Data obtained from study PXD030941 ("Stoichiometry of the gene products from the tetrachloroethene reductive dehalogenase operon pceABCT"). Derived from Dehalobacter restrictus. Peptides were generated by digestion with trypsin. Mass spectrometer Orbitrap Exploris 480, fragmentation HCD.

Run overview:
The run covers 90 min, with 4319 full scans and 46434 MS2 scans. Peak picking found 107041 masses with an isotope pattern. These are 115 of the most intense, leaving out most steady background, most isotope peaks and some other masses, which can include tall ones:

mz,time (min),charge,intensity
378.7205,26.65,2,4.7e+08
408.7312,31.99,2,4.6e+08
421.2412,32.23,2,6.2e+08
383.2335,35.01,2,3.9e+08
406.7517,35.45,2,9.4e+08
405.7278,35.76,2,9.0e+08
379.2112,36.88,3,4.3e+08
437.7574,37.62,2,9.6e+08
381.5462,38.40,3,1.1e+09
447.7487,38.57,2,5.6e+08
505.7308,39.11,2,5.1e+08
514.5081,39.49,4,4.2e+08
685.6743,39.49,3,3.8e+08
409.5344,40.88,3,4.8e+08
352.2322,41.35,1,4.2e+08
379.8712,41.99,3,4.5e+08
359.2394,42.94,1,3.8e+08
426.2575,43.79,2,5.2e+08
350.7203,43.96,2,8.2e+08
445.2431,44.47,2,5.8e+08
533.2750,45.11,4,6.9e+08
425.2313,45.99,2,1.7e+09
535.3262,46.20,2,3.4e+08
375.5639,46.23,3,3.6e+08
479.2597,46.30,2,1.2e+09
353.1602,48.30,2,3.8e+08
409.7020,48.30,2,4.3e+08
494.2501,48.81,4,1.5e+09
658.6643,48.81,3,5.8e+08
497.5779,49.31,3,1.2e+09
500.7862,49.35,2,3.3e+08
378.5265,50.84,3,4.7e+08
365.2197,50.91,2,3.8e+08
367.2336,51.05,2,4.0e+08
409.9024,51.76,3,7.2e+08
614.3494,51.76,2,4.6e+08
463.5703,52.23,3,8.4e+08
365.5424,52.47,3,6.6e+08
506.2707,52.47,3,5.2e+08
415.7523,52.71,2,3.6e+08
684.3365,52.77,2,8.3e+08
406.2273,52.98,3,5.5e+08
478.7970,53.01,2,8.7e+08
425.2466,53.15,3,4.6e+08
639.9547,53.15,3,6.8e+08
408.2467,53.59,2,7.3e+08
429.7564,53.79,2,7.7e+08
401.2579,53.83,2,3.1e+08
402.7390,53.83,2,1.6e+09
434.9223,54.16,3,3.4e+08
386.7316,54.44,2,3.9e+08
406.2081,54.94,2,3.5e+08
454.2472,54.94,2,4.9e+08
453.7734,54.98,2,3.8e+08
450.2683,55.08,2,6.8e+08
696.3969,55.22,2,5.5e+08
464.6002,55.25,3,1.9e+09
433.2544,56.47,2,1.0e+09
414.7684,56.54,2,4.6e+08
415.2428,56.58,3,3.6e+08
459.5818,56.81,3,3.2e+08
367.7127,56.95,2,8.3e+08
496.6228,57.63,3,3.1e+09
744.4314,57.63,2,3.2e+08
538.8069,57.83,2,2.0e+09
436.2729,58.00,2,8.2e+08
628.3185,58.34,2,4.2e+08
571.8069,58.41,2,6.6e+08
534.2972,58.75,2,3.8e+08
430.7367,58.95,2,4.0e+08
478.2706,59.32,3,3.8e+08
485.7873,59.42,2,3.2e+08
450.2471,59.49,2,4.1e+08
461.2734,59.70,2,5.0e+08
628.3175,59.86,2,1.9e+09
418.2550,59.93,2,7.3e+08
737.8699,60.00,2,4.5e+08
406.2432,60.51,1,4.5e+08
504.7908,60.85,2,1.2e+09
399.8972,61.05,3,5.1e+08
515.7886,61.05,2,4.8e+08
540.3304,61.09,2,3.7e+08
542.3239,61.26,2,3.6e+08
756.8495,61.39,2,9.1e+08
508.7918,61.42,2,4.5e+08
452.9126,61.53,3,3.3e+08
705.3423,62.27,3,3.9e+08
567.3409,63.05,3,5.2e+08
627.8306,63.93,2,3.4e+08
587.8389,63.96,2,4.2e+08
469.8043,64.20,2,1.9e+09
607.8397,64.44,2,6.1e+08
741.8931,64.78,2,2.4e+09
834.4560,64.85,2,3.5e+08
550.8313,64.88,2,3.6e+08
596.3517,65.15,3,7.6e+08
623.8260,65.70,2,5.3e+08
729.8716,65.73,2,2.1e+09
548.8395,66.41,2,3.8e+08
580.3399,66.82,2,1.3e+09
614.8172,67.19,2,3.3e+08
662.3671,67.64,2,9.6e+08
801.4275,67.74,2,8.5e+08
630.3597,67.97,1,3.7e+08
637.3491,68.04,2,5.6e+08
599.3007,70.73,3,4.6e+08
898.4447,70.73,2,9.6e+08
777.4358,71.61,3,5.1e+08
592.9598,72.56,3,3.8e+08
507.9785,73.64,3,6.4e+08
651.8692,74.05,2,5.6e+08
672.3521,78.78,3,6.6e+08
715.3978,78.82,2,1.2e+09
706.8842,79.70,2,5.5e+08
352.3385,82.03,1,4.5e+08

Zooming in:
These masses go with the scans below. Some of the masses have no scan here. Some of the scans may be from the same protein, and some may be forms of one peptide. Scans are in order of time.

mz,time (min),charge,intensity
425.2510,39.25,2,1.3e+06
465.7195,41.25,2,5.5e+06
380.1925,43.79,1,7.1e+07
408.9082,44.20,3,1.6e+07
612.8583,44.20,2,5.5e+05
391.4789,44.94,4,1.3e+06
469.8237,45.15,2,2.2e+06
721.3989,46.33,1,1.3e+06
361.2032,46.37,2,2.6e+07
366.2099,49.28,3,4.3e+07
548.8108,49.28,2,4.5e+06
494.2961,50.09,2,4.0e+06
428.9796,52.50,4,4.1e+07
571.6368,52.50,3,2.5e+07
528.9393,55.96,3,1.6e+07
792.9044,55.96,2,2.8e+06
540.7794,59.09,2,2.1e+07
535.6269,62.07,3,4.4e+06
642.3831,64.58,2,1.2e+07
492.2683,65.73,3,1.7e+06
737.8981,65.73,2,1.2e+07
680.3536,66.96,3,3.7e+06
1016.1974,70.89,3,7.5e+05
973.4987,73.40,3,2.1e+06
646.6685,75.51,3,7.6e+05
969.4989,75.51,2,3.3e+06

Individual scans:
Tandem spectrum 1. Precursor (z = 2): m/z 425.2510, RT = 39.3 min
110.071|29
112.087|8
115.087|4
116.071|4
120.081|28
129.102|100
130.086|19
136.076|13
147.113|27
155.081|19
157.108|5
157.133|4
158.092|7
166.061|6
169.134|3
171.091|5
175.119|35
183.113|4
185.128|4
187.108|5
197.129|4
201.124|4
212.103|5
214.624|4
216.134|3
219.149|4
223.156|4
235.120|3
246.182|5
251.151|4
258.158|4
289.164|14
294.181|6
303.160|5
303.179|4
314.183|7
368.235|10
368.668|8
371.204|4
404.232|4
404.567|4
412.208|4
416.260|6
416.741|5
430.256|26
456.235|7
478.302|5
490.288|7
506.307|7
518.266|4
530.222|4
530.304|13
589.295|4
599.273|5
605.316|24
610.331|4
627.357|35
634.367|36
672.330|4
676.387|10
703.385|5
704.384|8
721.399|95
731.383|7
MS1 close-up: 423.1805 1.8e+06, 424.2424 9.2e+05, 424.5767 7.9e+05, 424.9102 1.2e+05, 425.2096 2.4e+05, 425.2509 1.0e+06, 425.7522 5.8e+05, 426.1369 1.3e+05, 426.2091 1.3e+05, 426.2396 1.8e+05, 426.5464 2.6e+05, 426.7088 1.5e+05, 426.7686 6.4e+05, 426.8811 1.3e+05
Best match: KSGAAFLR 65%
Protein: 3-deoxy-7-phosphoheptulonate synthase (aroF, A0A857DH93), if the peptide is right
Fragment annotation:
- 721.399: y7
- 634.367: y6
- 175.119: y1
- 120.081: immonium F
- 112.087: immonium R-NH3
- 506.307: y4
- 158.092: y1-NH3
- 703.385: y7-H2O
- 157.108: y1-H2O
- 416.741: precursor-NH3++
- 216.134: b2

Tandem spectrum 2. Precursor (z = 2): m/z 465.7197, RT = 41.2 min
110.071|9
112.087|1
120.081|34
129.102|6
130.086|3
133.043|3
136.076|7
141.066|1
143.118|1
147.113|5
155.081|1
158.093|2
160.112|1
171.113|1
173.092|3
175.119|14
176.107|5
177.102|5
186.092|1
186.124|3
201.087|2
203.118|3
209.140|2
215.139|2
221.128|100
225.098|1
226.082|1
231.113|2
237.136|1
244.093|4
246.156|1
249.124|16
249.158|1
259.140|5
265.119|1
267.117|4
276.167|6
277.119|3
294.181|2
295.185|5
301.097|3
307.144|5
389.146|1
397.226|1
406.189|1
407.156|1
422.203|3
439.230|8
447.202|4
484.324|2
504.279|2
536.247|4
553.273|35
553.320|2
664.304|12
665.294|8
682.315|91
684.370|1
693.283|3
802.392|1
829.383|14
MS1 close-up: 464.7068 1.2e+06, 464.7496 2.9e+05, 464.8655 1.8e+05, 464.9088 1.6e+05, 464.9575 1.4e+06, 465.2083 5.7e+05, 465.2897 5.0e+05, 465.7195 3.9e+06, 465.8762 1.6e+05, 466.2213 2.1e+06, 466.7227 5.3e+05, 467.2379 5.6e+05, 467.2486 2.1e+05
Best match: TFENYTR 99%
Protein: 3-deoxy-7-phosphoheptulonate synthase (aroF, A0A857DH93)
Fragment annotation:
- 221.128: a2
- 682.315: y5
- 553.273: y4
- 120.081: immonium F
- 249.124: b2
- 175.119: y1
- 829.383: y6
- 664.304: y5-H2O
- 439.230: y3
- 665.294: y5-NH3
- 136.076: immonium Y
- 276.167: y2
- 259.140: y2-NH3
- 536.247: y4-NH3
- 244.093: internal-EN
- 277.119: internal-FE
- 422.203: y3-NH3
- 158.093: y1-NH3
- 231.113: b2-H2O
- 226.082: internal-EN-H2O
- 389.146: internal-ENY-H2O
- 407.156: internal-ENY
- 112.087: immonium R-NH3
- 265.119: internal-YT
- 406.189: y6-H2O++

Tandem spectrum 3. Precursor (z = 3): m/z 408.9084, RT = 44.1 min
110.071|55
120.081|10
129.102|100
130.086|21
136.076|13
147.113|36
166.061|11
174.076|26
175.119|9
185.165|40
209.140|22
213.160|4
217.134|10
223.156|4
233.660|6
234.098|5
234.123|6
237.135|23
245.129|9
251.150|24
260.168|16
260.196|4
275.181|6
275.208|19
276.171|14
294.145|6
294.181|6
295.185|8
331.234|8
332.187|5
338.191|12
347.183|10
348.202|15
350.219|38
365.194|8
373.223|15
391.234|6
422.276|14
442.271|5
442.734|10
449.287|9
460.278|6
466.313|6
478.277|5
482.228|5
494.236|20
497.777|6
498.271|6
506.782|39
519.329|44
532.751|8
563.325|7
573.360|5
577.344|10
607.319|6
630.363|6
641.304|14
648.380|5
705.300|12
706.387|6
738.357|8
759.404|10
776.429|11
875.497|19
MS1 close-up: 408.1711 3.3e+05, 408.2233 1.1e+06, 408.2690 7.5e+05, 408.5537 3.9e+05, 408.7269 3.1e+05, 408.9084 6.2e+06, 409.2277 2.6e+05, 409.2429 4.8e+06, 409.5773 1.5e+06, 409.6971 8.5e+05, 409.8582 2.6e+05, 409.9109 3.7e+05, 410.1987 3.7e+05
Best match: VIHVQEPFKK 99%
Protein: 3-deoxy-7-phosphoheptulonate synthase (aroF, A0A857DH93)
Fragment annotation:
- 129.102: y1-H2O
- 110.071: immonium H
- 519.329: y4
- 185.165: a2
- 506.782: y8++
- 350.219: b3
- 147.113: y1
- 251.150: internal-IH
- 237.135: internal-HV
- 209.140: internal-HV-CO
- 130.086: y1-NH3
- 494.236: internal-HVQE
- 875.497: y7
- 275.208: y2
- 260.168: y4++
- 373.223: internal-PFK
- 422.276: y3
- 276.171: internal-FK
- 338.191: y8+++
- 776.429: y6
- 577.344: b5
- 759.404: y6-NH3
- 120.081: immonium F
- 217.134: internal-PF-CO
- 449.287: b4
- 245.129: internal-PF
- 365.194: internal-HVQ
- 563.325: y9++
- 497.777: y8-H2O++
- 706.387: b6
- 498.271: y8-NH3++
- 630.363: y5-H2O
- 478.277: internal-IHVQ
- 213.160: b2
- 223.156: internal-IH-CO

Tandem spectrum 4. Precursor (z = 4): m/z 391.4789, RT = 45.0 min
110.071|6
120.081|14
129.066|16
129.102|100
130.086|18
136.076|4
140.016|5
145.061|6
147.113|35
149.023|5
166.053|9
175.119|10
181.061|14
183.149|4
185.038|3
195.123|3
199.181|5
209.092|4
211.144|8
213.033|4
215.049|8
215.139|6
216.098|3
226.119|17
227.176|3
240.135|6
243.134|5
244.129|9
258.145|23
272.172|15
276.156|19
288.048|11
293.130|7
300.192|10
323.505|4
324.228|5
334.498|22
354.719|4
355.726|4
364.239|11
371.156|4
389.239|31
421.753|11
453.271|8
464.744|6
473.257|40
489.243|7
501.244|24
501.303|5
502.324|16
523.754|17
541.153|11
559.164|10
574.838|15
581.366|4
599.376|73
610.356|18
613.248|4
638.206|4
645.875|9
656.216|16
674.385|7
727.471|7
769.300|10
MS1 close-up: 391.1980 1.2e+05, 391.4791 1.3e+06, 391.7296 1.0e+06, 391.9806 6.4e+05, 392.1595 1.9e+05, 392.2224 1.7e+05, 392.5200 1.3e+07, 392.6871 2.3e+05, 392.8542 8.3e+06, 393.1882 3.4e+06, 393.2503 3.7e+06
Best match: KSGAAFLRGGAFKPR 90%
Protein: 3-deoxy-7-phosphoheptulonate synthase (aroF, A0A857DH93)
Fragment annotation:
- 610.356: y11++
- 272.172: y2
- 574.838: y10++
- 120.081: immonium F
- 175.119: y1
- 645.875: y12++
- 674.385: y13++
- 501.303: y9++

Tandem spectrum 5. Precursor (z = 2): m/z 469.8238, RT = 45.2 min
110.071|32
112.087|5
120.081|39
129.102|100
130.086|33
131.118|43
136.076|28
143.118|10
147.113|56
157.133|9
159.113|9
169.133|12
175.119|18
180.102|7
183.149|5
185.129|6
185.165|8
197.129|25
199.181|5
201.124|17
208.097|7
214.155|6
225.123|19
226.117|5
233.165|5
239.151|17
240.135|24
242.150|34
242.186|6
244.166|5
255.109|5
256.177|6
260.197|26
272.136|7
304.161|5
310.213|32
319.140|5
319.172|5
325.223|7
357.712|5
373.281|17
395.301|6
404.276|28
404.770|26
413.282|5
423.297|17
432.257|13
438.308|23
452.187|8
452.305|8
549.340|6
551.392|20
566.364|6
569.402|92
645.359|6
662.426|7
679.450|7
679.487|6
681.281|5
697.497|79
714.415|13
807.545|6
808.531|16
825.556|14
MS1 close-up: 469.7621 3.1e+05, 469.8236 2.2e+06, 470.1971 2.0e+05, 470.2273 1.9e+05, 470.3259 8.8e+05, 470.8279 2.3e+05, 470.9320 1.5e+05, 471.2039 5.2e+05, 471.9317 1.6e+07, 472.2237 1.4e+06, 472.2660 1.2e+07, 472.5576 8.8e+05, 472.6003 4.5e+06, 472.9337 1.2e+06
Best match: IQKPVILK 99%
Protein: 3-deoxy-7-phosphoheptulonate synthase (aroF, A0A857DH93)
Fragment annotation:
- 129.102: y1-H2O
- 569.402: y5
- 697.497: y6
- 147.113: y1
- 242.150: b2
- 130.086: y1-NH3
- 310.213: internal-PVI
- 404.770: y7-NH3++
- 260.197: y2
- 438.308: internal-KPVI
- 225.123: b2-NH3
- 423.297: internal-PVIL
- 373.281: y3
- 808.531: y7-NH3
- 825.556: y7
- 325.223: internal-KPV
- 662.426: b6-NH3
- 679.450: b6
- 566.364: b5
- 214.155: a2
- 549.340: b5-NH3
- 242.186: y2-H2O
- 413.282: y7++

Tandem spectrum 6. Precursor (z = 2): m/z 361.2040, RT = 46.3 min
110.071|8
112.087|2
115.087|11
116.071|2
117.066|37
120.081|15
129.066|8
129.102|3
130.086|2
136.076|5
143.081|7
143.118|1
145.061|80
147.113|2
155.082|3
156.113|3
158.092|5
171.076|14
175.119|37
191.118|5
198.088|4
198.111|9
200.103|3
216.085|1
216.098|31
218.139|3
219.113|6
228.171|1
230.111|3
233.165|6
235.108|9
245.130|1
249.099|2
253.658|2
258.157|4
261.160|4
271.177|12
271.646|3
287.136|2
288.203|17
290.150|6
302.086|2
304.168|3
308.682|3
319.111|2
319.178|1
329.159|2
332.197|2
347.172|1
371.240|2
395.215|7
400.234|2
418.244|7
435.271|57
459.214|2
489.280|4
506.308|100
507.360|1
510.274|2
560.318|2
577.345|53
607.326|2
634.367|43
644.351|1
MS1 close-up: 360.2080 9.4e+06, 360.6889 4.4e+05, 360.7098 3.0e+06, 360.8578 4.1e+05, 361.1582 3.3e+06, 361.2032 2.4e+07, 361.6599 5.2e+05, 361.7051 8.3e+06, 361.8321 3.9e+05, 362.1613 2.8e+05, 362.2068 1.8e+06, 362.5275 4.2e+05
Best match: SGAAFLR 99%
Protein: 3-deoxy-7-phosphoheptulonate synthase (aroF, A0A857DH93)
Fragment annotation:
- 506.308: y4
- 145.061: b2
- 435.271: y3
- 577.345: y5
- 634.367: y6
- 117.066: a2
- 175.119: y1
- 216.098: b3
- 288.203: y2
- 120.081: immonium F
- 271.177: y2-NH3
- 115.087: internal-AA-CO
- 129.066: internal-GA
- 418.244: y3-NH3
- 143.081: internal-AA
- 219.113: internal-AF
- 290.150: internal-AAF
- 233.165: internal-FL-CO
- 158.092: y1-NH3
- 191.118: internal-AF-CO
- 489.280: y4-NH3
- 198.088: b3-H2O
- 261.160: internal-FL
- 200.103: internal-GAA
- 112.087: immonium R-NH3
- 287.136: b4
- 332.197: internal-AFL
- 253.658: y4++
- 560.318: y5-NH3
- 347.172: internal-GAAF

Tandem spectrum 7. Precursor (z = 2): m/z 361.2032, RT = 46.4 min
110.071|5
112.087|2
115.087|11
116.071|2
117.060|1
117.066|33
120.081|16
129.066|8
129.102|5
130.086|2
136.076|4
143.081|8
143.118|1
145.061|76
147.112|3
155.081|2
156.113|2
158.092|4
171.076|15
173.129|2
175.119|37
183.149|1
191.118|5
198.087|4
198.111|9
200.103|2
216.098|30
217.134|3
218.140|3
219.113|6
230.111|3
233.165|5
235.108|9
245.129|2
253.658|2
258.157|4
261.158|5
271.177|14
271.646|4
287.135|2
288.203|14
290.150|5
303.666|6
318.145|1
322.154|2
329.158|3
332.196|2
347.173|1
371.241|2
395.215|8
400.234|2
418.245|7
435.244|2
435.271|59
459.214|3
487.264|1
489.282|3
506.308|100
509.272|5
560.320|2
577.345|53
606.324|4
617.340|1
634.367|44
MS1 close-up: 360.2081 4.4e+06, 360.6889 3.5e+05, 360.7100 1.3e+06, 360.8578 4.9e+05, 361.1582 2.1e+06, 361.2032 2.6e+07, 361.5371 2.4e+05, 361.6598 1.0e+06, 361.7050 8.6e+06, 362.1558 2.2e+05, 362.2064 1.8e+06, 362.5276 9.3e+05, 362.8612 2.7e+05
The same precursor as scan 6 and at about the same time. Recurring here: scan 6's b4, y1, y2, y3, y4, y4++, y5 and y6.
Best match: SGAAFLR 99%
Protein: 3-deoxy-7-phosphoheptulonate synthase (aroF, A0A857DH93)
Fragment annotation:
- 506.308: y4
- 145.061: b2
- 435.271: y3
- 577.345: y5
- 634.367: y6
- 175.119: y1
- 117.066: a2
- 216.098: b3
- 120.081: immonium F
- 271.177: y2-NH3
- 288.203: y2
- 115.087: internal-AA-CO
- 129.066: internal-GA
- 143.081: internal-AA
- 418.245: y3-NH3
- 219.113: internal-AF
- 261.158: internal-FL
- 233.165: internal-FL-CO
- 290.150: internal-AAF
- 191.118: internal-AF-CO
- 158.092: y1-NH3
- 198.087: b3-H2O
- 489.282: y4-NH3
- 200.103: internal-GAA
- 560.320: y5-NH3
- 112.087: immonium R-NH3
- 253.658: y4++
- 287.135: b4
- 332.196: internal-AFL
- 347.173: internal-GAAF
- 617.340: y6-NH3

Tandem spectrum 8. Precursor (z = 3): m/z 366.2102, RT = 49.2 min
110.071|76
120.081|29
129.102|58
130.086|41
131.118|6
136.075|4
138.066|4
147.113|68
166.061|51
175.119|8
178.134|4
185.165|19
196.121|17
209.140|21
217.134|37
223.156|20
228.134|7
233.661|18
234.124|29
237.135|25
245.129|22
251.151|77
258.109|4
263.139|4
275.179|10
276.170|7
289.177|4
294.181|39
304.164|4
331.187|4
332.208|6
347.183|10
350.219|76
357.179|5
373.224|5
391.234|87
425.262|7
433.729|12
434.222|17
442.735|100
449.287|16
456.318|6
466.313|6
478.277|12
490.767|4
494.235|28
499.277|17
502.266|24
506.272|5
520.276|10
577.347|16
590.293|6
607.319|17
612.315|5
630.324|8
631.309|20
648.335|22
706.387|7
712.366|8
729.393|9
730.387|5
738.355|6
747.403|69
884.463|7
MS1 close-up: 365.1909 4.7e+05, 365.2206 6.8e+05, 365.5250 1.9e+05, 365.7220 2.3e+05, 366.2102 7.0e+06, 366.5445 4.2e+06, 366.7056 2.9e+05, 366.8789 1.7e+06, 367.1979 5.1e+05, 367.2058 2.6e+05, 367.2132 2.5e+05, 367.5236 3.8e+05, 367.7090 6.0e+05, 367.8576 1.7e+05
Relative to scan 3, this peptide measures about 128.09 Da lighter. The peaks in common include scan 3's b3, b4, b5, b6 and y1. Shifted by that mass, divided by the ion's charge: that scan's y3 to 294.181 (y2 here), y4 to 391.234 (y3 here), y4++ to 196.121 (y3++ here), y6 to 648.335 (y5 here), y7 to 747.403 (y6 here).
Best match: VIHVQEPFK 99%
Protein: 3-deoxy-7-phosphoheptulonate synthase (aroF, A0A857DH93)
Fragment annotation:
- 442.735: y7++
- 391.234: y3
- 251.151: internal-IH
- 110.071: immonium H
- 350.219: b3
- 747.403: y6
- 147.113: y1
- 129.102: y1-H2O
- 130.086: y1-NH3
- 294.181: y2
- 217.134: internal-PF-CO
- 120.081: immonium F
- 494.235: internal-HVQE
- 237.135: internal-HV
- 502.266: y4-H2O
- 245.129: internal-PF
- 648.335: y5
- 209.140: internal-HV-CO
- 631.309: y5-NH3
- 223.156: internal-IH-CO
- 185.165: a2
- 434.222: y7-NH3++
- 196.121: y3++
- 499.277: y8++
- 449.287: b4
- 577.347: b5
- 433.729: y7-H2O++
- 478.277: internal-IHVQ
- 520.276: y4
- 729.393: y6-H2O
- 630.324: y5-H2O
- 228.134: internal-VQ
- 884.463: y7
- 706.387: b6
- 276.170: y2-H2O
- 332.208: b3-H2O
- 357.179: internal-VQE
- 373.224: y3-H2O
- 289.177: b5++
- 258.109: internal-QE
- 490.767: y8-NH3++

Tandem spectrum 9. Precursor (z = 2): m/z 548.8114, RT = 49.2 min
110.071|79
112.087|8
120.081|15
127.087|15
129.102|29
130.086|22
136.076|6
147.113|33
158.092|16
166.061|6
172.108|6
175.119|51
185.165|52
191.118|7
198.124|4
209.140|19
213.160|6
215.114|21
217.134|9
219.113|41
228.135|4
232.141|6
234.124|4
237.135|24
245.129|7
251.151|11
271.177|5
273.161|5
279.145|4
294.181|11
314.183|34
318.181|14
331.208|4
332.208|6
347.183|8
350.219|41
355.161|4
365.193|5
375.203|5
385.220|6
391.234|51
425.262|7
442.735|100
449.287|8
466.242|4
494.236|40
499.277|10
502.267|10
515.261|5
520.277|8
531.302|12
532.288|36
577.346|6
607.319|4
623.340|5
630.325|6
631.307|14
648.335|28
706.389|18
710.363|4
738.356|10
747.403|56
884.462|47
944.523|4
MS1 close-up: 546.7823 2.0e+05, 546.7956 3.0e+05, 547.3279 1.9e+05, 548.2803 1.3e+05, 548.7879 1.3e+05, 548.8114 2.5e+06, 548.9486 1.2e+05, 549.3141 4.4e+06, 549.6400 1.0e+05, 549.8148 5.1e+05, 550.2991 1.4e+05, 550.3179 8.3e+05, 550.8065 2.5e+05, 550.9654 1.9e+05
The same neutral mass as scan 8, at another charge and at about the same time. The peaks in common include that scan's y2, y3, y4, y5, y6, y7, y7++ and y8++.
Best match: VIHVQEPFK 99%
Protein: 3-deoxy-7-phosphoheptulonate synthase (aroF, A0A857DH93)
Fragment annotation:
- 442.735: y7++
- 110.071: immonium H
- 747.403: y6
- 185.165: a2
- 391.234: y3
- 884.462: y7
- 350.219: b3
- 494.236: internal-HVQE
- 147.113: y1
- 129.102: y1-H2O
- 648.335: y5
- 237.135: internal-HV
- 130.086: y1-NH3
- 209.140: internal-HV-CO
- 706.389: b6
- 120.081: immonium F
- 631.307: y5-NH3
- 251.151: internal-IH
- 294.181: y2
- 499.277: y8++
- 502.267: y4-H2O
- 217.134: internal-PF-CO
- 520.277: y4
- 449.287: b4
- 245.129: internal-PF
- 630.325: y5-H2O
- 577.346: b5
- 213.160: b2
- 332.208: b3-H2O
- 365.193: internal-HVQ
- 228.135: internal-VQ
- 355.161: internal-QEP

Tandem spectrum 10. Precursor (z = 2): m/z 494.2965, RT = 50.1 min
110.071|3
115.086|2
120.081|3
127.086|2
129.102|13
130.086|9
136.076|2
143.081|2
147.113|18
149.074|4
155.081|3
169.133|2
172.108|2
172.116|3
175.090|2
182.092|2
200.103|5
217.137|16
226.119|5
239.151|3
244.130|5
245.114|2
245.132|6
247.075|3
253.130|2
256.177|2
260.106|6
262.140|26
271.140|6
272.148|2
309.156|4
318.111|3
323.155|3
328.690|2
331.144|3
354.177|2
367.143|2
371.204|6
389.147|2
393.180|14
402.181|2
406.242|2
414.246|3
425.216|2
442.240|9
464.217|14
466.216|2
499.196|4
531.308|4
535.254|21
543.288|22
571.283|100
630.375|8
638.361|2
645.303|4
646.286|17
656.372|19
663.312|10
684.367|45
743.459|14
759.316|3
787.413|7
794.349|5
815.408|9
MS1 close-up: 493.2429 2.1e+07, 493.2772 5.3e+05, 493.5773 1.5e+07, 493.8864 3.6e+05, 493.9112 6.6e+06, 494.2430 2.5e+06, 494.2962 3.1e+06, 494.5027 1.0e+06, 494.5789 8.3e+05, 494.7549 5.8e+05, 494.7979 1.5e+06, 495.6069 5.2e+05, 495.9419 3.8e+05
Best match: MIIVMRPK 75%
Protein: 3-deoxy-7-phosphoheptulonate synthase (aroF, A0A857DH93), if the peptide is right
Fragment annotation:
- 147.113: y1
- 217.137: a2
- 743.459: y6
- 129.102: y1-H2O
- 130.086: y1-NH3
- 630.375: y5
- 245.132: b2
- 531.308: y4
Looks chimeric with: VRDAEIMQAAMDK/3 at m/z 493.24, with b2 256.177, y2 262.140, b3 371.204, y3 393.180, b4 442.240, y4 464.217, y5 535.254, b5 571.283, y6 663.312, b6 684.367, y7 794.349, b7 815.408

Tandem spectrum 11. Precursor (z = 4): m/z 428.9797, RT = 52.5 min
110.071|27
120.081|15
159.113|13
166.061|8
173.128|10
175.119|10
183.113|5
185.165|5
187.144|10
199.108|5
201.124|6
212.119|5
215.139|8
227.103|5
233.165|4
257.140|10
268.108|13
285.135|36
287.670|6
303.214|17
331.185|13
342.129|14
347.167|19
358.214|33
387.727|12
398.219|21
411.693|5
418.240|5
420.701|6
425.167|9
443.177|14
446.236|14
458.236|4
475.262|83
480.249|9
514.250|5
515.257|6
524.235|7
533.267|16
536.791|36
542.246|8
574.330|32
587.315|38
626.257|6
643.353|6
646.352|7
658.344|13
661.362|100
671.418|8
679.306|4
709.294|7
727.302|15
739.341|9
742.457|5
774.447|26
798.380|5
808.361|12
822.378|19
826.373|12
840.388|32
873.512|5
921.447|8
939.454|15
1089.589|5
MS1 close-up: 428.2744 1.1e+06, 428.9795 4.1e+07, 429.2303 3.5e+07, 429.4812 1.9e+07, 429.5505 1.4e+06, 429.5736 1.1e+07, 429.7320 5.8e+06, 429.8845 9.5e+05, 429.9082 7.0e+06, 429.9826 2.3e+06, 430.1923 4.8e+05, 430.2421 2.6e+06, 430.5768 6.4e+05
Best match: LFHPEDTVISVGDRK 99%
Protein: 3-deoxy-7-phosphoheptulonate synthase (aroF, A0A857DH93)
Fragment annotation:
- 661.362: y6
- 475.262: y4
- 285.135: internal-FH
- 574.330: y5
- 840.388: b7
- 110.071: immonium H
- 774.447: y7
- 398.219: b3
- 822.378: b7-H2O
- 303.214: y2
- 939.454: b8
- 120.081: immonium F
- 342.129: internal-PED
- 443.177: internal-PEDT
- 658.344: y12++
- 331.185: y6++
- 387.727: y7++
- 257.140: internal-FH-CO
- 173.128: internal-TV-CO
- 739.341: b6
- 921.447: b8-H2O
- 542.246: internal-PEDTV
- 287.670: y5++
- 643.353: y6-H2O
- 420.701: b7++
- 201.124: internal-TV
- 227.103: internal-PE
- 411.693: b7-H2O++
- 199.108: internal-PE-CO
- 873.512: y8
- 1089.589: y10
- 183.113: internal-TV-H2O
- 418.240: y3
- 233.165: a2
- 458.236: y4-NH3

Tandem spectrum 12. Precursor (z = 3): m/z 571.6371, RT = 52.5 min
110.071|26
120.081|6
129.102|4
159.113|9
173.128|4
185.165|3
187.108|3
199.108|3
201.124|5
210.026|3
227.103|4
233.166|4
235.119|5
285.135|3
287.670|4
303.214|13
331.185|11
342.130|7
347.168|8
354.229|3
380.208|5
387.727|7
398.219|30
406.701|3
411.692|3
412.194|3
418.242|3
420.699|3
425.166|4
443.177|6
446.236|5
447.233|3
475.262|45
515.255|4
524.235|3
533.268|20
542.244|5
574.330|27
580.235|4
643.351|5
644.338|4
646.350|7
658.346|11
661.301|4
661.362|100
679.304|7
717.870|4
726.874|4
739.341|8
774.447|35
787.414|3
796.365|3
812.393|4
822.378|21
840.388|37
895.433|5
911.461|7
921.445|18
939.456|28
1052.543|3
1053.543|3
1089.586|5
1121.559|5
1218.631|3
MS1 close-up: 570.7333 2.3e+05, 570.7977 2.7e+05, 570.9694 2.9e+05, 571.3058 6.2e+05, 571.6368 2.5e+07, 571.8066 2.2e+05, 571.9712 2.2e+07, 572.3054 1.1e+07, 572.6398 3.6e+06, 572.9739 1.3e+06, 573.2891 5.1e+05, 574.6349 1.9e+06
The same neutral mass as scan 11, at another charge and at about the same time. The peaks in common include scan 11's y5, y5++, y6, y6++, y7, y7++, y10 and y12++.
Best match: LFHPEDTVISVGDRK 99%
Protein: 3-deoxy-7-phosphoheptulonate synthase (aroF, A0A857DH93)
Fragment annotation:
- 661.362: y6
- 475.262: y4
- 840.388: b7
- 774.447: y7
- 398.219: b3
- 939.456: b8
- 574.330: y5
- 110.071: immonium H
- 822.378: b7-H2O
- 921.445: b8-H2O
- 303.214: y2
- 331.185: y6++
- 658.346: y12++
- 159.113: internal-SV-CO
- 739.341: b6
- 387.727: y7++
- 911.461: a8
- 342.130: internal-PED
- 120.081: immonium F
- 443.177: internal-PEDT
- 380.208: b3-H2O
- 542.244: internal-PEDTV
- 1121.559: b10-H2O
- 235.119: internal-HP
- 1089.586: y10
- 201.124: internal-TV
- 643.351: y6-H2O
- 644.338: y6-NH3
- 287.670: y5++
- 233.166: a2
- 129.102: y1-H2O
- 717.870: y13-H2O++
- 173.128: internal-TV-CO
- 726.874: y13++
- 227.103: internal-PE
- 812.393: a7
- 420.699: b7++
- 199.108: internal-PE-CO
- 1053.543: b9 isotope
- 187.108: internal-SV
- 418.242: y3
- 285.135: internal-FH
- 1052.543: b9
- 412.194: b7-H2O++ isotope
- 1218.631: y11
- 411.692: b7-H2O++

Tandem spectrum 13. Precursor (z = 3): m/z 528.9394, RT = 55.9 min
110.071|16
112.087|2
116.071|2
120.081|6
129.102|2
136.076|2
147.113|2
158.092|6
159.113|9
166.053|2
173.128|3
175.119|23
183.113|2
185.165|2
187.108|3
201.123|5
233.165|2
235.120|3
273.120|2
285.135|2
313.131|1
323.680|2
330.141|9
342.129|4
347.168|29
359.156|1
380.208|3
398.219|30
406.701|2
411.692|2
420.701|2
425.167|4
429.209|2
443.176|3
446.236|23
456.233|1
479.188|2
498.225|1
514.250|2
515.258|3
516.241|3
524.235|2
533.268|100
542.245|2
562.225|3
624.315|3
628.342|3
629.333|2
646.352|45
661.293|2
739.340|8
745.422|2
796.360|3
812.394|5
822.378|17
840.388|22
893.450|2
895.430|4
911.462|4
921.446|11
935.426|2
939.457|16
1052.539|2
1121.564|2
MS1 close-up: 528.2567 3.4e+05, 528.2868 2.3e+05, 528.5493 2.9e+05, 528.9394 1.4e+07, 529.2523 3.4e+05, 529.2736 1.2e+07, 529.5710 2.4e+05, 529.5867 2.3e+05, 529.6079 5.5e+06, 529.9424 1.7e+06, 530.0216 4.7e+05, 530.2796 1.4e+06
Compared with scan 12, this peptide measures about 128.09 Da lighter. The peaks in common include that scan's b3, b6, b7, b7++, b8 and b9. Moved by the same mass: that scan's y2 to 175.119 (y1 here), y4 to 347.168 (y3 here), y5 to 446.236 (y4 here), y6 to 533.268 (y5 here), y7 to 646.352 (y6 here).
Best match: LFHPEDTVISVGDR 99%
Protein: 3-deoxy-7-phosphoheptulonate synthase (aroF, A0A857DH93)
Fragment annotation:
- 533.268: y5
- 646.352: y6
- 398.219: b3
- 347.168: y3
- 446.236: y4
- 175.119: y1
- 840.388: b7
- 822.378: b7-H2O
- 110.071: immonium H
- 939.457: b8
- 921.446: b8-H2O
- 330.141: y3-NH3
- 159.113: internal-SV-CO
- 739.340: b6
- 120.081: immonium F
- 158.092: y1-NH3
- 201.123: internal-TV
- 812.394: a7
- 911.462: a8
- 342.129: internal-PED
- 187.108: internal-SV
- 173.128: internal-TV-CO
- 516.241: y5-NH3
- 443.176: internal-PEDT
- 235.120: internal-HP
- 380.208: b3-H2O
- 628.342: y6-H2O
- 515.258: y5-H2O
- 624.315: b5
- 411.692: b7-H2O++
- 420.701: b7++
- 233.165: a2
- 429.209: y4-NH3
- 273.120: y2-NH3
- 542.245: internal-PEDTV
- 745.422: y7
- 285.135: internal-FH
- 1121.564: b10-H2O
- 479.188: internal-HPED
- 112.087: immonium R-NH3
- 1052.539: b9
- 323.680: y6++
- 183.113: internal-TV-H2O
- 359.156: internal-SVGD

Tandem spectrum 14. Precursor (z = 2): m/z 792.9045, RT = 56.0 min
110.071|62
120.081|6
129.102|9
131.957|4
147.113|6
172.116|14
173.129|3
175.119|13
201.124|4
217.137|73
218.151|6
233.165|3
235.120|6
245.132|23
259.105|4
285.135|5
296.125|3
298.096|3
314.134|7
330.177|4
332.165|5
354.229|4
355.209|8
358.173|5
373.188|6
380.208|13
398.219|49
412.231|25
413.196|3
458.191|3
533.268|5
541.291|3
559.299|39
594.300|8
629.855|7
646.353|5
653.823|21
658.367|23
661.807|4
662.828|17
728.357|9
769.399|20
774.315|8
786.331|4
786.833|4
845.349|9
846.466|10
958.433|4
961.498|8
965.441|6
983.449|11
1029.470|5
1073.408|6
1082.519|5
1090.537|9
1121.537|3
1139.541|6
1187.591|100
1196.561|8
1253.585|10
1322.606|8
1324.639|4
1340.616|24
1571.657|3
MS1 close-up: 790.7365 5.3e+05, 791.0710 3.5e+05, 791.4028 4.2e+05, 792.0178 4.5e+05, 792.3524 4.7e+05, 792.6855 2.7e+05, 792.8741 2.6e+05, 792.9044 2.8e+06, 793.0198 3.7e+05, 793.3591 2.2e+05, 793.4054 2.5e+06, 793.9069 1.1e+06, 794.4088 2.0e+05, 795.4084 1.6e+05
The same neutral mass as scan 13, in a different charge state and at about the same time. Shared peaks include scan 13's b3, y1, y5 and y6.
Best match: LFHPEDTVISVGDR 99%
Protein: 3-deoxy-7-phosphoheptulonate synthase (aroF, A0A857DH93)
Fragment annotation:
- 1187.591: y11
- 110.071: immonium H
- 398.219: b3
- 653.823: y12-H2O++
- 662.828: y12++
- 380.208: b3-H2O
- 175.119: y1
- 846.466: y8
- 1090.537: y10
- 961.498: y9
- 594.300: y11++
- 235.120: internal-HP
- 120.081: immonium F
- 285.135: internal-FH
- 533.268: y5
- 646.353: y6
- 201.124: internal-TV
- 1324.639: y12
- 173.129: internal-TV-CO
- 233.165: a2

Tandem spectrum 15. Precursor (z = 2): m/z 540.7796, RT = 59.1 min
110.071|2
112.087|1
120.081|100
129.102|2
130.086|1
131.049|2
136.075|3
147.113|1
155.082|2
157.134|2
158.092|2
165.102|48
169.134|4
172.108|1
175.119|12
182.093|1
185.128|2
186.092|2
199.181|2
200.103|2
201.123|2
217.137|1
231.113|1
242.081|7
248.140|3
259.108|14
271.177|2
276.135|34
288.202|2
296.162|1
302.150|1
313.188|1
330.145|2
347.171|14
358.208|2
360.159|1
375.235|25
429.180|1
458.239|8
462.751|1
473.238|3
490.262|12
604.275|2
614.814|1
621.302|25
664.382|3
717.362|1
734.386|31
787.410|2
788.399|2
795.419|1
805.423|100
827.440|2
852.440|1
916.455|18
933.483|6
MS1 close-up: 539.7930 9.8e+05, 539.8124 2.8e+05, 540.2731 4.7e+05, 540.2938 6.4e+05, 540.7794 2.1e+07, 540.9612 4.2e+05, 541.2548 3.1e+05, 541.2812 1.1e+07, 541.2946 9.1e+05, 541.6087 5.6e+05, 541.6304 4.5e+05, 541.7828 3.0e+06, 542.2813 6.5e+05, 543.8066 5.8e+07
Best match: FQALMDSLR 99%
Protein: 3-deoxy-7-phosphoheptulonate synthase (aroF, A0A857DH93)
Fragment annotation:
- 120.081: immonium F
- 805.423: y7
- 276.135: b2
- 734.386: y6
- 621.302: y5
- 375.235: y3
- 916.455: y8-NH3
- 259.108: b2-NH3
- 347.171: b3
- 490.262: y4
- 175.119: y1
- 458.239: y8-H2O++
- 933.483: y8
- 473.238: y4-NH3
- 248.140: a2
- 604.275: y5-NH3
- 185.128: internal-AL
- 271.177: y2-NH3
- 157.134: internal-AL-CO
- 358.208: y3-NH3
- 788.399: y7-NH3
- 201.123: internal-SL
- 200.103: internal-QA
- 158.092: y1-NH3
- 787.410: y7-H2O
- 288.202: y2
- 330.145: b3-NH3
- 717.362: y6-NH3
- 302.150: y5-H2O++
- 360.159: internal-LMD
- 112.087: immonium R-NH3
- 172.108: internal-QA-CO
- 313.188: internal-QAL

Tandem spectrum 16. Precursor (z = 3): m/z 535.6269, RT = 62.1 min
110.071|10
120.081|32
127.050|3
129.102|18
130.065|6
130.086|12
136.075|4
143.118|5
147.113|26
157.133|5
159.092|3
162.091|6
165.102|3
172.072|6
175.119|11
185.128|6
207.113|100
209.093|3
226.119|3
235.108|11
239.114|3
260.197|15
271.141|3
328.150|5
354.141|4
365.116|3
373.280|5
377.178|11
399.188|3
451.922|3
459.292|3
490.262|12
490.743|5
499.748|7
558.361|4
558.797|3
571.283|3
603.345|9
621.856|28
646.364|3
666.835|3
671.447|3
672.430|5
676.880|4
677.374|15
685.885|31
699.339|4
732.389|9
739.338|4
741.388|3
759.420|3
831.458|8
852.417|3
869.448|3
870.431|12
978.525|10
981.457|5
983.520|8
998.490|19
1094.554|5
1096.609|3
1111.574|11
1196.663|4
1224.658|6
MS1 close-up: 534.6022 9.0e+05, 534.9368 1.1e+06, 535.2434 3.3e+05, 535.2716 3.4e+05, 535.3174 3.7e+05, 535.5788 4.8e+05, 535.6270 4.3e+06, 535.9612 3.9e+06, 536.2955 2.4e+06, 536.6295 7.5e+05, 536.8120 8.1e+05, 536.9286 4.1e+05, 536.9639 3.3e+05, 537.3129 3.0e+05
Best match: SFQGLREDGLELLK 99%
Protein: 3-deoxy-7-phosphoheptulonate synthase (aroF, A0A857DH93)
Fragment annotation:
- 207.113: a2
- 120.081: immonium F
- 685.885: y12++
- 621.856: y11++
- 147.113: y1
- 129.102: y1-H2O
- 260.197: y2
- 677.374: y12-NH3++
- 130.086: y1-NH3
- 235.108: b2
- 373.280: y3
- 672.430: y6
- 676.880: y12-H2O++
- 759.420: y13++

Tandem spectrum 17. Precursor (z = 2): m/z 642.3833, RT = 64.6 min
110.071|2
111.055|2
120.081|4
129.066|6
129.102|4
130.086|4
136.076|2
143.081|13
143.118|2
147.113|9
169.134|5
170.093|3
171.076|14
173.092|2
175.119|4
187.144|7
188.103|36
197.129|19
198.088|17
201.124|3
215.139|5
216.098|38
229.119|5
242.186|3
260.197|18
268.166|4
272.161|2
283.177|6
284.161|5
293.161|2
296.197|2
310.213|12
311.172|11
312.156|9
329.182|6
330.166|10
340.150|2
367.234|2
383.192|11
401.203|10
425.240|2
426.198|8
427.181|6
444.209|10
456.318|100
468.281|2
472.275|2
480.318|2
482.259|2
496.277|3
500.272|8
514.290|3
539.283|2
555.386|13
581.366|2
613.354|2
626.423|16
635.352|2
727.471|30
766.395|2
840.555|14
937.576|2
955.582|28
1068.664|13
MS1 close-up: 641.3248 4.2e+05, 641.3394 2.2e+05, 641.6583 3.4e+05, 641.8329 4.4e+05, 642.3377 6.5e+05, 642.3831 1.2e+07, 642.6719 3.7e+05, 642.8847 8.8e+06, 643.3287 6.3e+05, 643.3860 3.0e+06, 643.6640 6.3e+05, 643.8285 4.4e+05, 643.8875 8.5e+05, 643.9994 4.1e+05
Best match: NTLDLTAVPVIK 99%
Protein: 3-deoxy-7-phosphoheptulonate synthase (aroF, A0A857DH93)
Fragment annotation:
- 456.318: y4
- 216.098: b2
- 188.103: a2
- 727.471: y7
- 955.582: y9
- 197.129: internal-VP
- 260.197: y2
- 198.088: b2-H2O
- 626.423: y6
- 840.555: y8
- 1068.664: y10
- 555.386: y5
- 310.213: internal-PVI
- 311.172: b3-H2O
- 444.209: b4
- 401.203: internal-DLTA
- 330.166: internal-TLD
- 147.113: y1
- 312.156: b3-NH3
- 426.198: b4-H2O
- 187.144: internal-TL-CO
- 329.182: b3
- 427.181: b4-NH3
- 229.119: internal-LD
- 215.139: internal-TL
- 169.134: internal-VP-CO
- 129.102: y1-H2O
- 130.086: y1-NH3
- 268.166: internal-AVP
- 201.124: internal-LD-CO
- 242.186: y2-H2O
- 539.283: b5-H2O
- 272.161: internal-TAV
- 296.197: internal-VPV
- 937.576: y9-H2O
- 367.234: internal-AVPV
- 173.092: internal-TA

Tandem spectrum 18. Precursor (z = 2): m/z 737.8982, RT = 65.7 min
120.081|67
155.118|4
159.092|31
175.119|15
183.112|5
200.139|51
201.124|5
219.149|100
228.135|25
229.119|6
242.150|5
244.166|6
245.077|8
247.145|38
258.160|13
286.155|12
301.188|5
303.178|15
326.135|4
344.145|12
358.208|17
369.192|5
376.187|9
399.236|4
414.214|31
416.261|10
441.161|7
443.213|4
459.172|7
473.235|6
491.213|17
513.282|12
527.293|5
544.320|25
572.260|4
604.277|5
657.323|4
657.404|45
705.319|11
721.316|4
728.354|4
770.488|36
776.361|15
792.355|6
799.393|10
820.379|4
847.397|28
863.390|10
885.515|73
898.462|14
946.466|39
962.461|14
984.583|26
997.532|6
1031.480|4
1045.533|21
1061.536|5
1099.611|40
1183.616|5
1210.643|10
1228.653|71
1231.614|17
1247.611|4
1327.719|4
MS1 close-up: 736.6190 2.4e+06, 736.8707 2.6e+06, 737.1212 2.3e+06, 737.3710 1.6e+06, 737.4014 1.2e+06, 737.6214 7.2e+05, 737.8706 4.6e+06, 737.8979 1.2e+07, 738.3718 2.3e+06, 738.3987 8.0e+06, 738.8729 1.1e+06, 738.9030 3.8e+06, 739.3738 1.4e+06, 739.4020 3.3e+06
Best match: FVEDVDIIQIGAR 99%
Protein: 3-deoxy-7-phosphoheptulonate synthase (aroF, A0A857DH93)
Fragment annotation:
- 219.149: a2
- 885.515: y8
- 1228.653: y11
- 120.081: immonium F
- 657.404: y6
- 1099.611: y10
- 247.145: b2
- 770.488: y7
- 984.583: y9
- 544.320: y5
- 491.213: b4
- 175.119: y1
- 303.178: y3
- 344.145: internal-VED
- 1210.643: y11-H2O
- 416.261: y4
- 376.187: b3
- 245.077: internal-ED
- 459.172: internal-EDVD
- 229.119: internal-VE
- 201.124: internal-VE-CO
- 527.293: y5-NH3
- 242.150: internal-IQ
- 443.213: internal-VEDV
- 399.236: y4-NH3
- 326.135: internal-VED-H2O
- 1327.719: y12

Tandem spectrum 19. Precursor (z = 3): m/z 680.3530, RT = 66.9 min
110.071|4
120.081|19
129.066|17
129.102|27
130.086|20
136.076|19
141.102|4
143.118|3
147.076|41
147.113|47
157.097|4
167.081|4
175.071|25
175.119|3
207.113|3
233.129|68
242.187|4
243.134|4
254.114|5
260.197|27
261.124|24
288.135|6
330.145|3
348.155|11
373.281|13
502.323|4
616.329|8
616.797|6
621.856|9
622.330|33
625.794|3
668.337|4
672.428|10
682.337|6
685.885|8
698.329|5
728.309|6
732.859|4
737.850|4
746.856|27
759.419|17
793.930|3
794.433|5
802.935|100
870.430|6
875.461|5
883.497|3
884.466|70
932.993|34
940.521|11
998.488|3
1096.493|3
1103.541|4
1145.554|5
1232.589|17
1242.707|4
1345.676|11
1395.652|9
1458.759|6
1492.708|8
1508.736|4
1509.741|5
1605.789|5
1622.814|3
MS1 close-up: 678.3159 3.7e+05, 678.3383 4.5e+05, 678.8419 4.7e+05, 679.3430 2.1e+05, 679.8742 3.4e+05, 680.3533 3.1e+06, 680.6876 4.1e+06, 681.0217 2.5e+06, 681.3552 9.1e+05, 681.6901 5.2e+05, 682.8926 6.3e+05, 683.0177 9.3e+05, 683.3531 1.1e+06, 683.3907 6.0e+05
Compared with scan 16, the neutral mass is about 434.18 Da heavier. Shared peaks include that scan's y1, y2, y3, y6, y11++, y12++ and y13++.
Best match: SSPYSFQGLREDGLELLK 99%
Protein: 3-deoxy-7-phosphoheptulonate synthase (aroF, A0A857DH93)
Fragment annotation:
- 802.935: y14++
- 884.466: y15++
- 233.129: internal-PY-CO
- 147.113: y1
- 147.076: a2
- 932.993: y16++
- 622.330: y16+++
- 260.197: y2
- 129.102: y1-H2O
- 175.071: b2
- 261.124: internal-PY
- 130.086: y1-NH3
- 136.076: immonium Y
- 120.081: immonium F
- 759.419: y13++
- 373.281: y3
- 348.155: internal-SPY
- 672.428: y6
- 621.856: y11++
- 685.885: y12++
- 794.433: y14-H2O++ isotope
- 254.114: b3-H2O
- 875.461: y15-H2O++
- 502.323: y4
- 1242.707: y11
- 242.187: y2-H2O
- 243.134: internal-LE
- 330.145: internal-SPY-H2O
- 793.930: y14-H2O++

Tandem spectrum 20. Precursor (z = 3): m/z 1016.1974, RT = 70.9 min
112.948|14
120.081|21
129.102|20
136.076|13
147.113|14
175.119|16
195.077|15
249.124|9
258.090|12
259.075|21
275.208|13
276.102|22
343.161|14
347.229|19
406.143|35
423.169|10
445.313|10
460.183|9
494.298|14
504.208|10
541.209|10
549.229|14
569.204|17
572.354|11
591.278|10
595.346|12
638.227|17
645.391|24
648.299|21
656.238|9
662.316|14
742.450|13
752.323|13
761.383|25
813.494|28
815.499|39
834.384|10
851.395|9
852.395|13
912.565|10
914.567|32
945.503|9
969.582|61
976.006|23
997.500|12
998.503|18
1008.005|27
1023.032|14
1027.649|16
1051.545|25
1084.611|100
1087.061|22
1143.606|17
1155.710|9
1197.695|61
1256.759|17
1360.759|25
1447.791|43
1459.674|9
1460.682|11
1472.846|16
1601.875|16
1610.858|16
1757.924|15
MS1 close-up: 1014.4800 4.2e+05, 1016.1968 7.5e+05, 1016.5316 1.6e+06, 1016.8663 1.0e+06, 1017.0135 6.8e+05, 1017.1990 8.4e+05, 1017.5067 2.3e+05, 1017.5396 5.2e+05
Best match: IGGDTFAVIAGPC(+57.02)SVESETQIVGIAEAVKK 99%
Protein: 3-deoxy-7-phosphoheptulonate synthase (aroF, A0A857DH93)
Fragment annotation:
- 815.499: y8
- 914.567: y9
- 1051.545: y20++
- 761.383: b8
- 645.391: y6
- 1087.061: y21++
- 120.081: immonium F
- 129.102: y1-H2O
- 1256.759: y12
- 1143.606: y22++
- 1027.649: y10
- 1601.875: y15
- 147.113: y1
- 1023.032: y19++
- 343.161: b4
- 662.316: b7
- 275.208: y2
- 445.313: y4
- 591.278: b6
- 1155.710: y11
- 945.503: b10

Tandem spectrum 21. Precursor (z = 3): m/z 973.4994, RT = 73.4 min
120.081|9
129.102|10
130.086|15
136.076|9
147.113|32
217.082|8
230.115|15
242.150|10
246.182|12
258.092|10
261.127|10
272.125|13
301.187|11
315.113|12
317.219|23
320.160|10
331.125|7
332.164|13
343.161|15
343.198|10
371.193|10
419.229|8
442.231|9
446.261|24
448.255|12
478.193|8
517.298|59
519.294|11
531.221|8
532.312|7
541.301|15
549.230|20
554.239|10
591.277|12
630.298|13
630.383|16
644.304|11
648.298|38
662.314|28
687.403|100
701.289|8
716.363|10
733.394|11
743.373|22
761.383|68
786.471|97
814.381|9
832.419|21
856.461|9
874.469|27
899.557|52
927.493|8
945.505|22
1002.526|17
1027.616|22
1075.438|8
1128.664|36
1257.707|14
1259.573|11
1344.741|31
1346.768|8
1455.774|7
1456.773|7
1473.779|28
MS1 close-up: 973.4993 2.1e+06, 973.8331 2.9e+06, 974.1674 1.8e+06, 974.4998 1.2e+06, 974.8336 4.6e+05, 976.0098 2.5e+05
Against scan 20, the neutral mass is about 128.09 Da lighter. Recurring here: scan 20's b4, b6, b7, b8, b10 and y1. Shifted by that mass: scan 20's y4 to 317.219 (y3 here), y6 to 517.298 (y5 here), y8 to 687.403 (y7 here), y9 to 786.471 (y8 here), y10 to 899.557 (y9 here).
Best match: IGGDTFAVIAGPC(+57.02)SVESETQIVGIAEAVK 99%
Protein: 3-deoxy-7-phosphoheptulonate synthase (aroF, A0A857DH93)
Fragment annotation:
- 687.403: y7
- 786.471: y8
- 761.383: b8
- 517.298: y5
- 899.557: y9
- 1128.664: y11
- 147.113: y1
- 1344.741: y13
- 1473.779: y14
- 662.314: b7
- 874.469: b9
- 446.261: y4
- 317.219: y3
- 743.373: b8-H2O
- 945.505: b10
- 1027.616: y10
- 1002.526: b11
- 630.383: y6
- 130.086: y1-NH3
- 230.115: internal-TQ
- 343.161: b4
- 1257.707: y12
- 272.125: internal-AEA
- 246.182: y2
- 315.113: internal-GPC(+57.02)
- 591.277: b6
- 733.394: a8
- 644.304: b7-H2O
- 129.102: y1-H2O
- 371.193: internal-GIAE
- 242.150: internal-QI
- 343.198: internal-TQI
- 258.092: internal-PC(+57.02)
- 320.160: internal-TFA
- 856.461: b9-H2O
- 120.081: immonium F
- 217.082: internal-DT
- 927.493: b10-H2O
- 419.229: internal-TFAV
- 1456.773: y14-H2O isotope
- 1455.774: y14-H2O
- 331.125: internal-GGDT

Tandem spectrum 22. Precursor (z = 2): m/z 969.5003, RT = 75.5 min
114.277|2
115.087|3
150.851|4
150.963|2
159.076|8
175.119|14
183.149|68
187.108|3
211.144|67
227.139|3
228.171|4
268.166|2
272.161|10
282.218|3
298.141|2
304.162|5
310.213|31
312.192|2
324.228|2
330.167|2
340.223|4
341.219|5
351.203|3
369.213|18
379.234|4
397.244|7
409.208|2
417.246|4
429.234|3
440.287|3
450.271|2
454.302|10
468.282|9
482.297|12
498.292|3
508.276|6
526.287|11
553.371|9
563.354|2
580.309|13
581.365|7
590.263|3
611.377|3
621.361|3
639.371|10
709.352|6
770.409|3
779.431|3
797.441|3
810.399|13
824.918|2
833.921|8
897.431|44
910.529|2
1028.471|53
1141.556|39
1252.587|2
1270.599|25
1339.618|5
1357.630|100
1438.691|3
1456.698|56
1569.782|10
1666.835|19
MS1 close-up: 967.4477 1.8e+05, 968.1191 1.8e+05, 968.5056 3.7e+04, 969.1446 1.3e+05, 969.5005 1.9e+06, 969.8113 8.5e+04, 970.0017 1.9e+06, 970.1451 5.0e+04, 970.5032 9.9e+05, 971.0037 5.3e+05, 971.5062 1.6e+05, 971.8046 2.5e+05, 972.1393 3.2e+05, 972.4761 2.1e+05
Best match: TGLPIVSELMSTEYLER 99%
Protein: 3-deoxy-7-phosphoheptulonate synthase (aroF, A0A857DH93)
Fragment annotation:
- 1357.630: y11
- 183.149: internal-LP-CO
- 211.144: internal-LP
- 1456.698: y12
- 1028.471: y8
- 897.431: y7
- 1141.556: y9
- 310.213: internal-PIV
- 1270.599: y10
- 1666.835: y14
- 369.213: b4
- 175.119: y1
- 580.309: y4
- 810.399: y6
- 482.297: b5
- 526.287: internal-PIVSE
- 639.371: internal-PIVSEL
- 454.302: a5
- 272.161: b3
- 1569.782: y13
- 553.371: a6
- 159.076: b2
- 833.921: y14++
- 581.365: b6
- 397.244: internal-PIVS
- 709.352: y5
- 341.219: a4
- 304.162: y2
- 1339.618: y11-H2O
- 417.246: y3
- 1438.691: y12-H2O
- 351.203: b4-H2O
- 797.441: b8
- 187.108: internal-VS
- 429.234: internal-IVSE
- 779.431: b8-H2O
- 324.228: internal-LPI
- 1252.587: y10-H2O
- 910.529: b9
- 563.354: b6-H2O
- 824.918: y14-H2O++
- 330.167: internal-SEL
- 268.166: internal-GLP

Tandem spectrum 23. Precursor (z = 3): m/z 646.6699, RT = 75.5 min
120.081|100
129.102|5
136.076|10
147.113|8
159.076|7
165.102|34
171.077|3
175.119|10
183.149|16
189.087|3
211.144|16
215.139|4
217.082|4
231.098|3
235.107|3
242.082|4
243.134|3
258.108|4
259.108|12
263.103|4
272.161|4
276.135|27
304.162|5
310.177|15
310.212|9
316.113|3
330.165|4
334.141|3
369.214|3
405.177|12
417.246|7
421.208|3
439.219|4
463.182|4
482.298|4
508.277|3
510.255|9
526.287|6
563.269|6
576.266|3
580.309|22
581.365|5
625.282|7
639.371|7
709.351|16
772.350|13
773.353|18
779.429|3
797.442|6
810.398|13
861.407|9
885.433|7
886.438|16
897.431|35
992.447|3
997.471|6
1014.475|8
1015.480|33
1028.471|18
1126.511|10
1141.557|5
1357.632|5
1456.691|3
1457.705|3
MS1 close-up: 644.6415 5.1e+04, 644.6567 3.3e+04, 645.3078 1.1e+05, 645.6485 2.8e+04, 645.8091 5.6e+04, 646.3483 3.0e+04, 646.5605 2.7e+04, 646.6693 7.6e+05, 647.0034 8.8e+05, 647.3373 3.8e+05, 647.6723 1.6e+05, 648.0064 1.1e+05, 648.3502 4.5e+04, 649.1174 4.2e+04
Same neutral mass as scan 22, in a different charge state and at about the same time. The peaks in common include that scan's y4, y5, y6, y7, y8, y9, y11 and y12.
Best match: TGLPIVSELMSTEYLER 99%
Protein: 3-deoxy-7-phosphoheptulonate synthase (aroF, A0A857DH93)
Fragment annotation:
- 897.431: y7
- 580.309: y4
- 1028.471: y8
- 709.351: y5
- 810.398: y6
- 175.119: y1
- 136.076: immonium Y
- 310.212: internal-PIV
- 639.371: internal-PIVSEL
- 159.076: b2
- 417.246: y3
- 526.287: internal-PIVSE
- 797.442: b8
- 304.162: y2
- 1357.632: y11
- 1141.557: y9
- 581.365: b6
- 272.161: b3
- 482.298: b5
- 330.165: internal-SEL
- 369.214: b4
- 779.429: b8-H2O
- 1457.705: y12 isotope
- 1456.691: y12

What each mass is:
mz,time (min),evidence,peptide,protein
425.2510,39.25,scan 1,KSGAAFLR (uncertain),"aroF, if the peptide is right"
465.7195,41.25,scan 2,TFENYTR,aroF
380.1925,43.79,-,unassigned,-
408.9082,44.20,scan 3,VIHVQEPFKK,aroF
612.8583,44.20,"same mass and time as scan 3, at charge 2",VIHVQEPFKK,aroF
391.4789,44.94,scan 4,KSGAAFLRGGAFKPR,aroF
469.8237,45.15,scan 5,IQKPVILK,aroF
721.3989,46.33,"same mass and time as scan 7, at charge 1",SGAAFLR,aroF
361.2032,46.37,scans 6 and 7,SGAAFLR,aroF
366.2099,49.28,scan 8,VIHVQEPFK,aroF
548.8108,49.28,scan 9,VIHVQEPFK,aroF
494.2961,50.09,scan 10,MIIVMRPK (uncertain),"aroF, if the peptide is right"
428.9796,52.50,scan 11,LFHPEDTVISVGDRK,aroF
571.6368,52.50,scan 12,LFHPEDTVISVGDRK,aroF
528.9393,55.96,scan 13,LFHPEDTVISVGDR,aroF
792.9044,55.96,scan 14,LFHPEDTVISVGDR,aroF
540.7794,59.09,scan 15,FQALMDSLR,aroF
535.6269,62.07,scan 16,SFQGLREDGLELLK,aroF
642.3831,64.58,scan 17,NTLDLTAVPVIK,aroF
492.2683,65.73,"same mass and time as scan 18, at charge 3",FVEDVDIIQIGAR,aroF
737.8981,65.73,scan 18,FVEDVDIIQIGAR,aroF
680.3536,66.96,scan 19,SSPYSFQGLREDGLELLK,aroF
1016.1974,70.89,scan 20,IGGDTFAVIAGPC(+57.02)SVESETQIVGIAEAVKK,aroF
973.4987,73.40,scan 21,IGGDTFAVIAGPC(+57.02)SVESETQIVGIAEAVK,aroF
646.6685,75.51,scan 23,TGLPIVSELMSTEYLER,aroF
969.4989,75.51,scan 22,TGLPIVSELMSTEYLER,aroF

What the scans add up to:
- Scans 2, 3, 4, 5, 6, 7, 8, 9, 11, 12, 13, 14, 15, 16, 17, 18, 19, 20, 21, 22 and 23: 16 peptides of 3-deoxy-7-phosphoheptulonate synthase (aroF, A0A857DH93). These scans cover residues 62-71, 75-151, 157-186, 200-207, 241-259 and 319-327 of its 337 residues. Scans 1 and 10 may belong here too.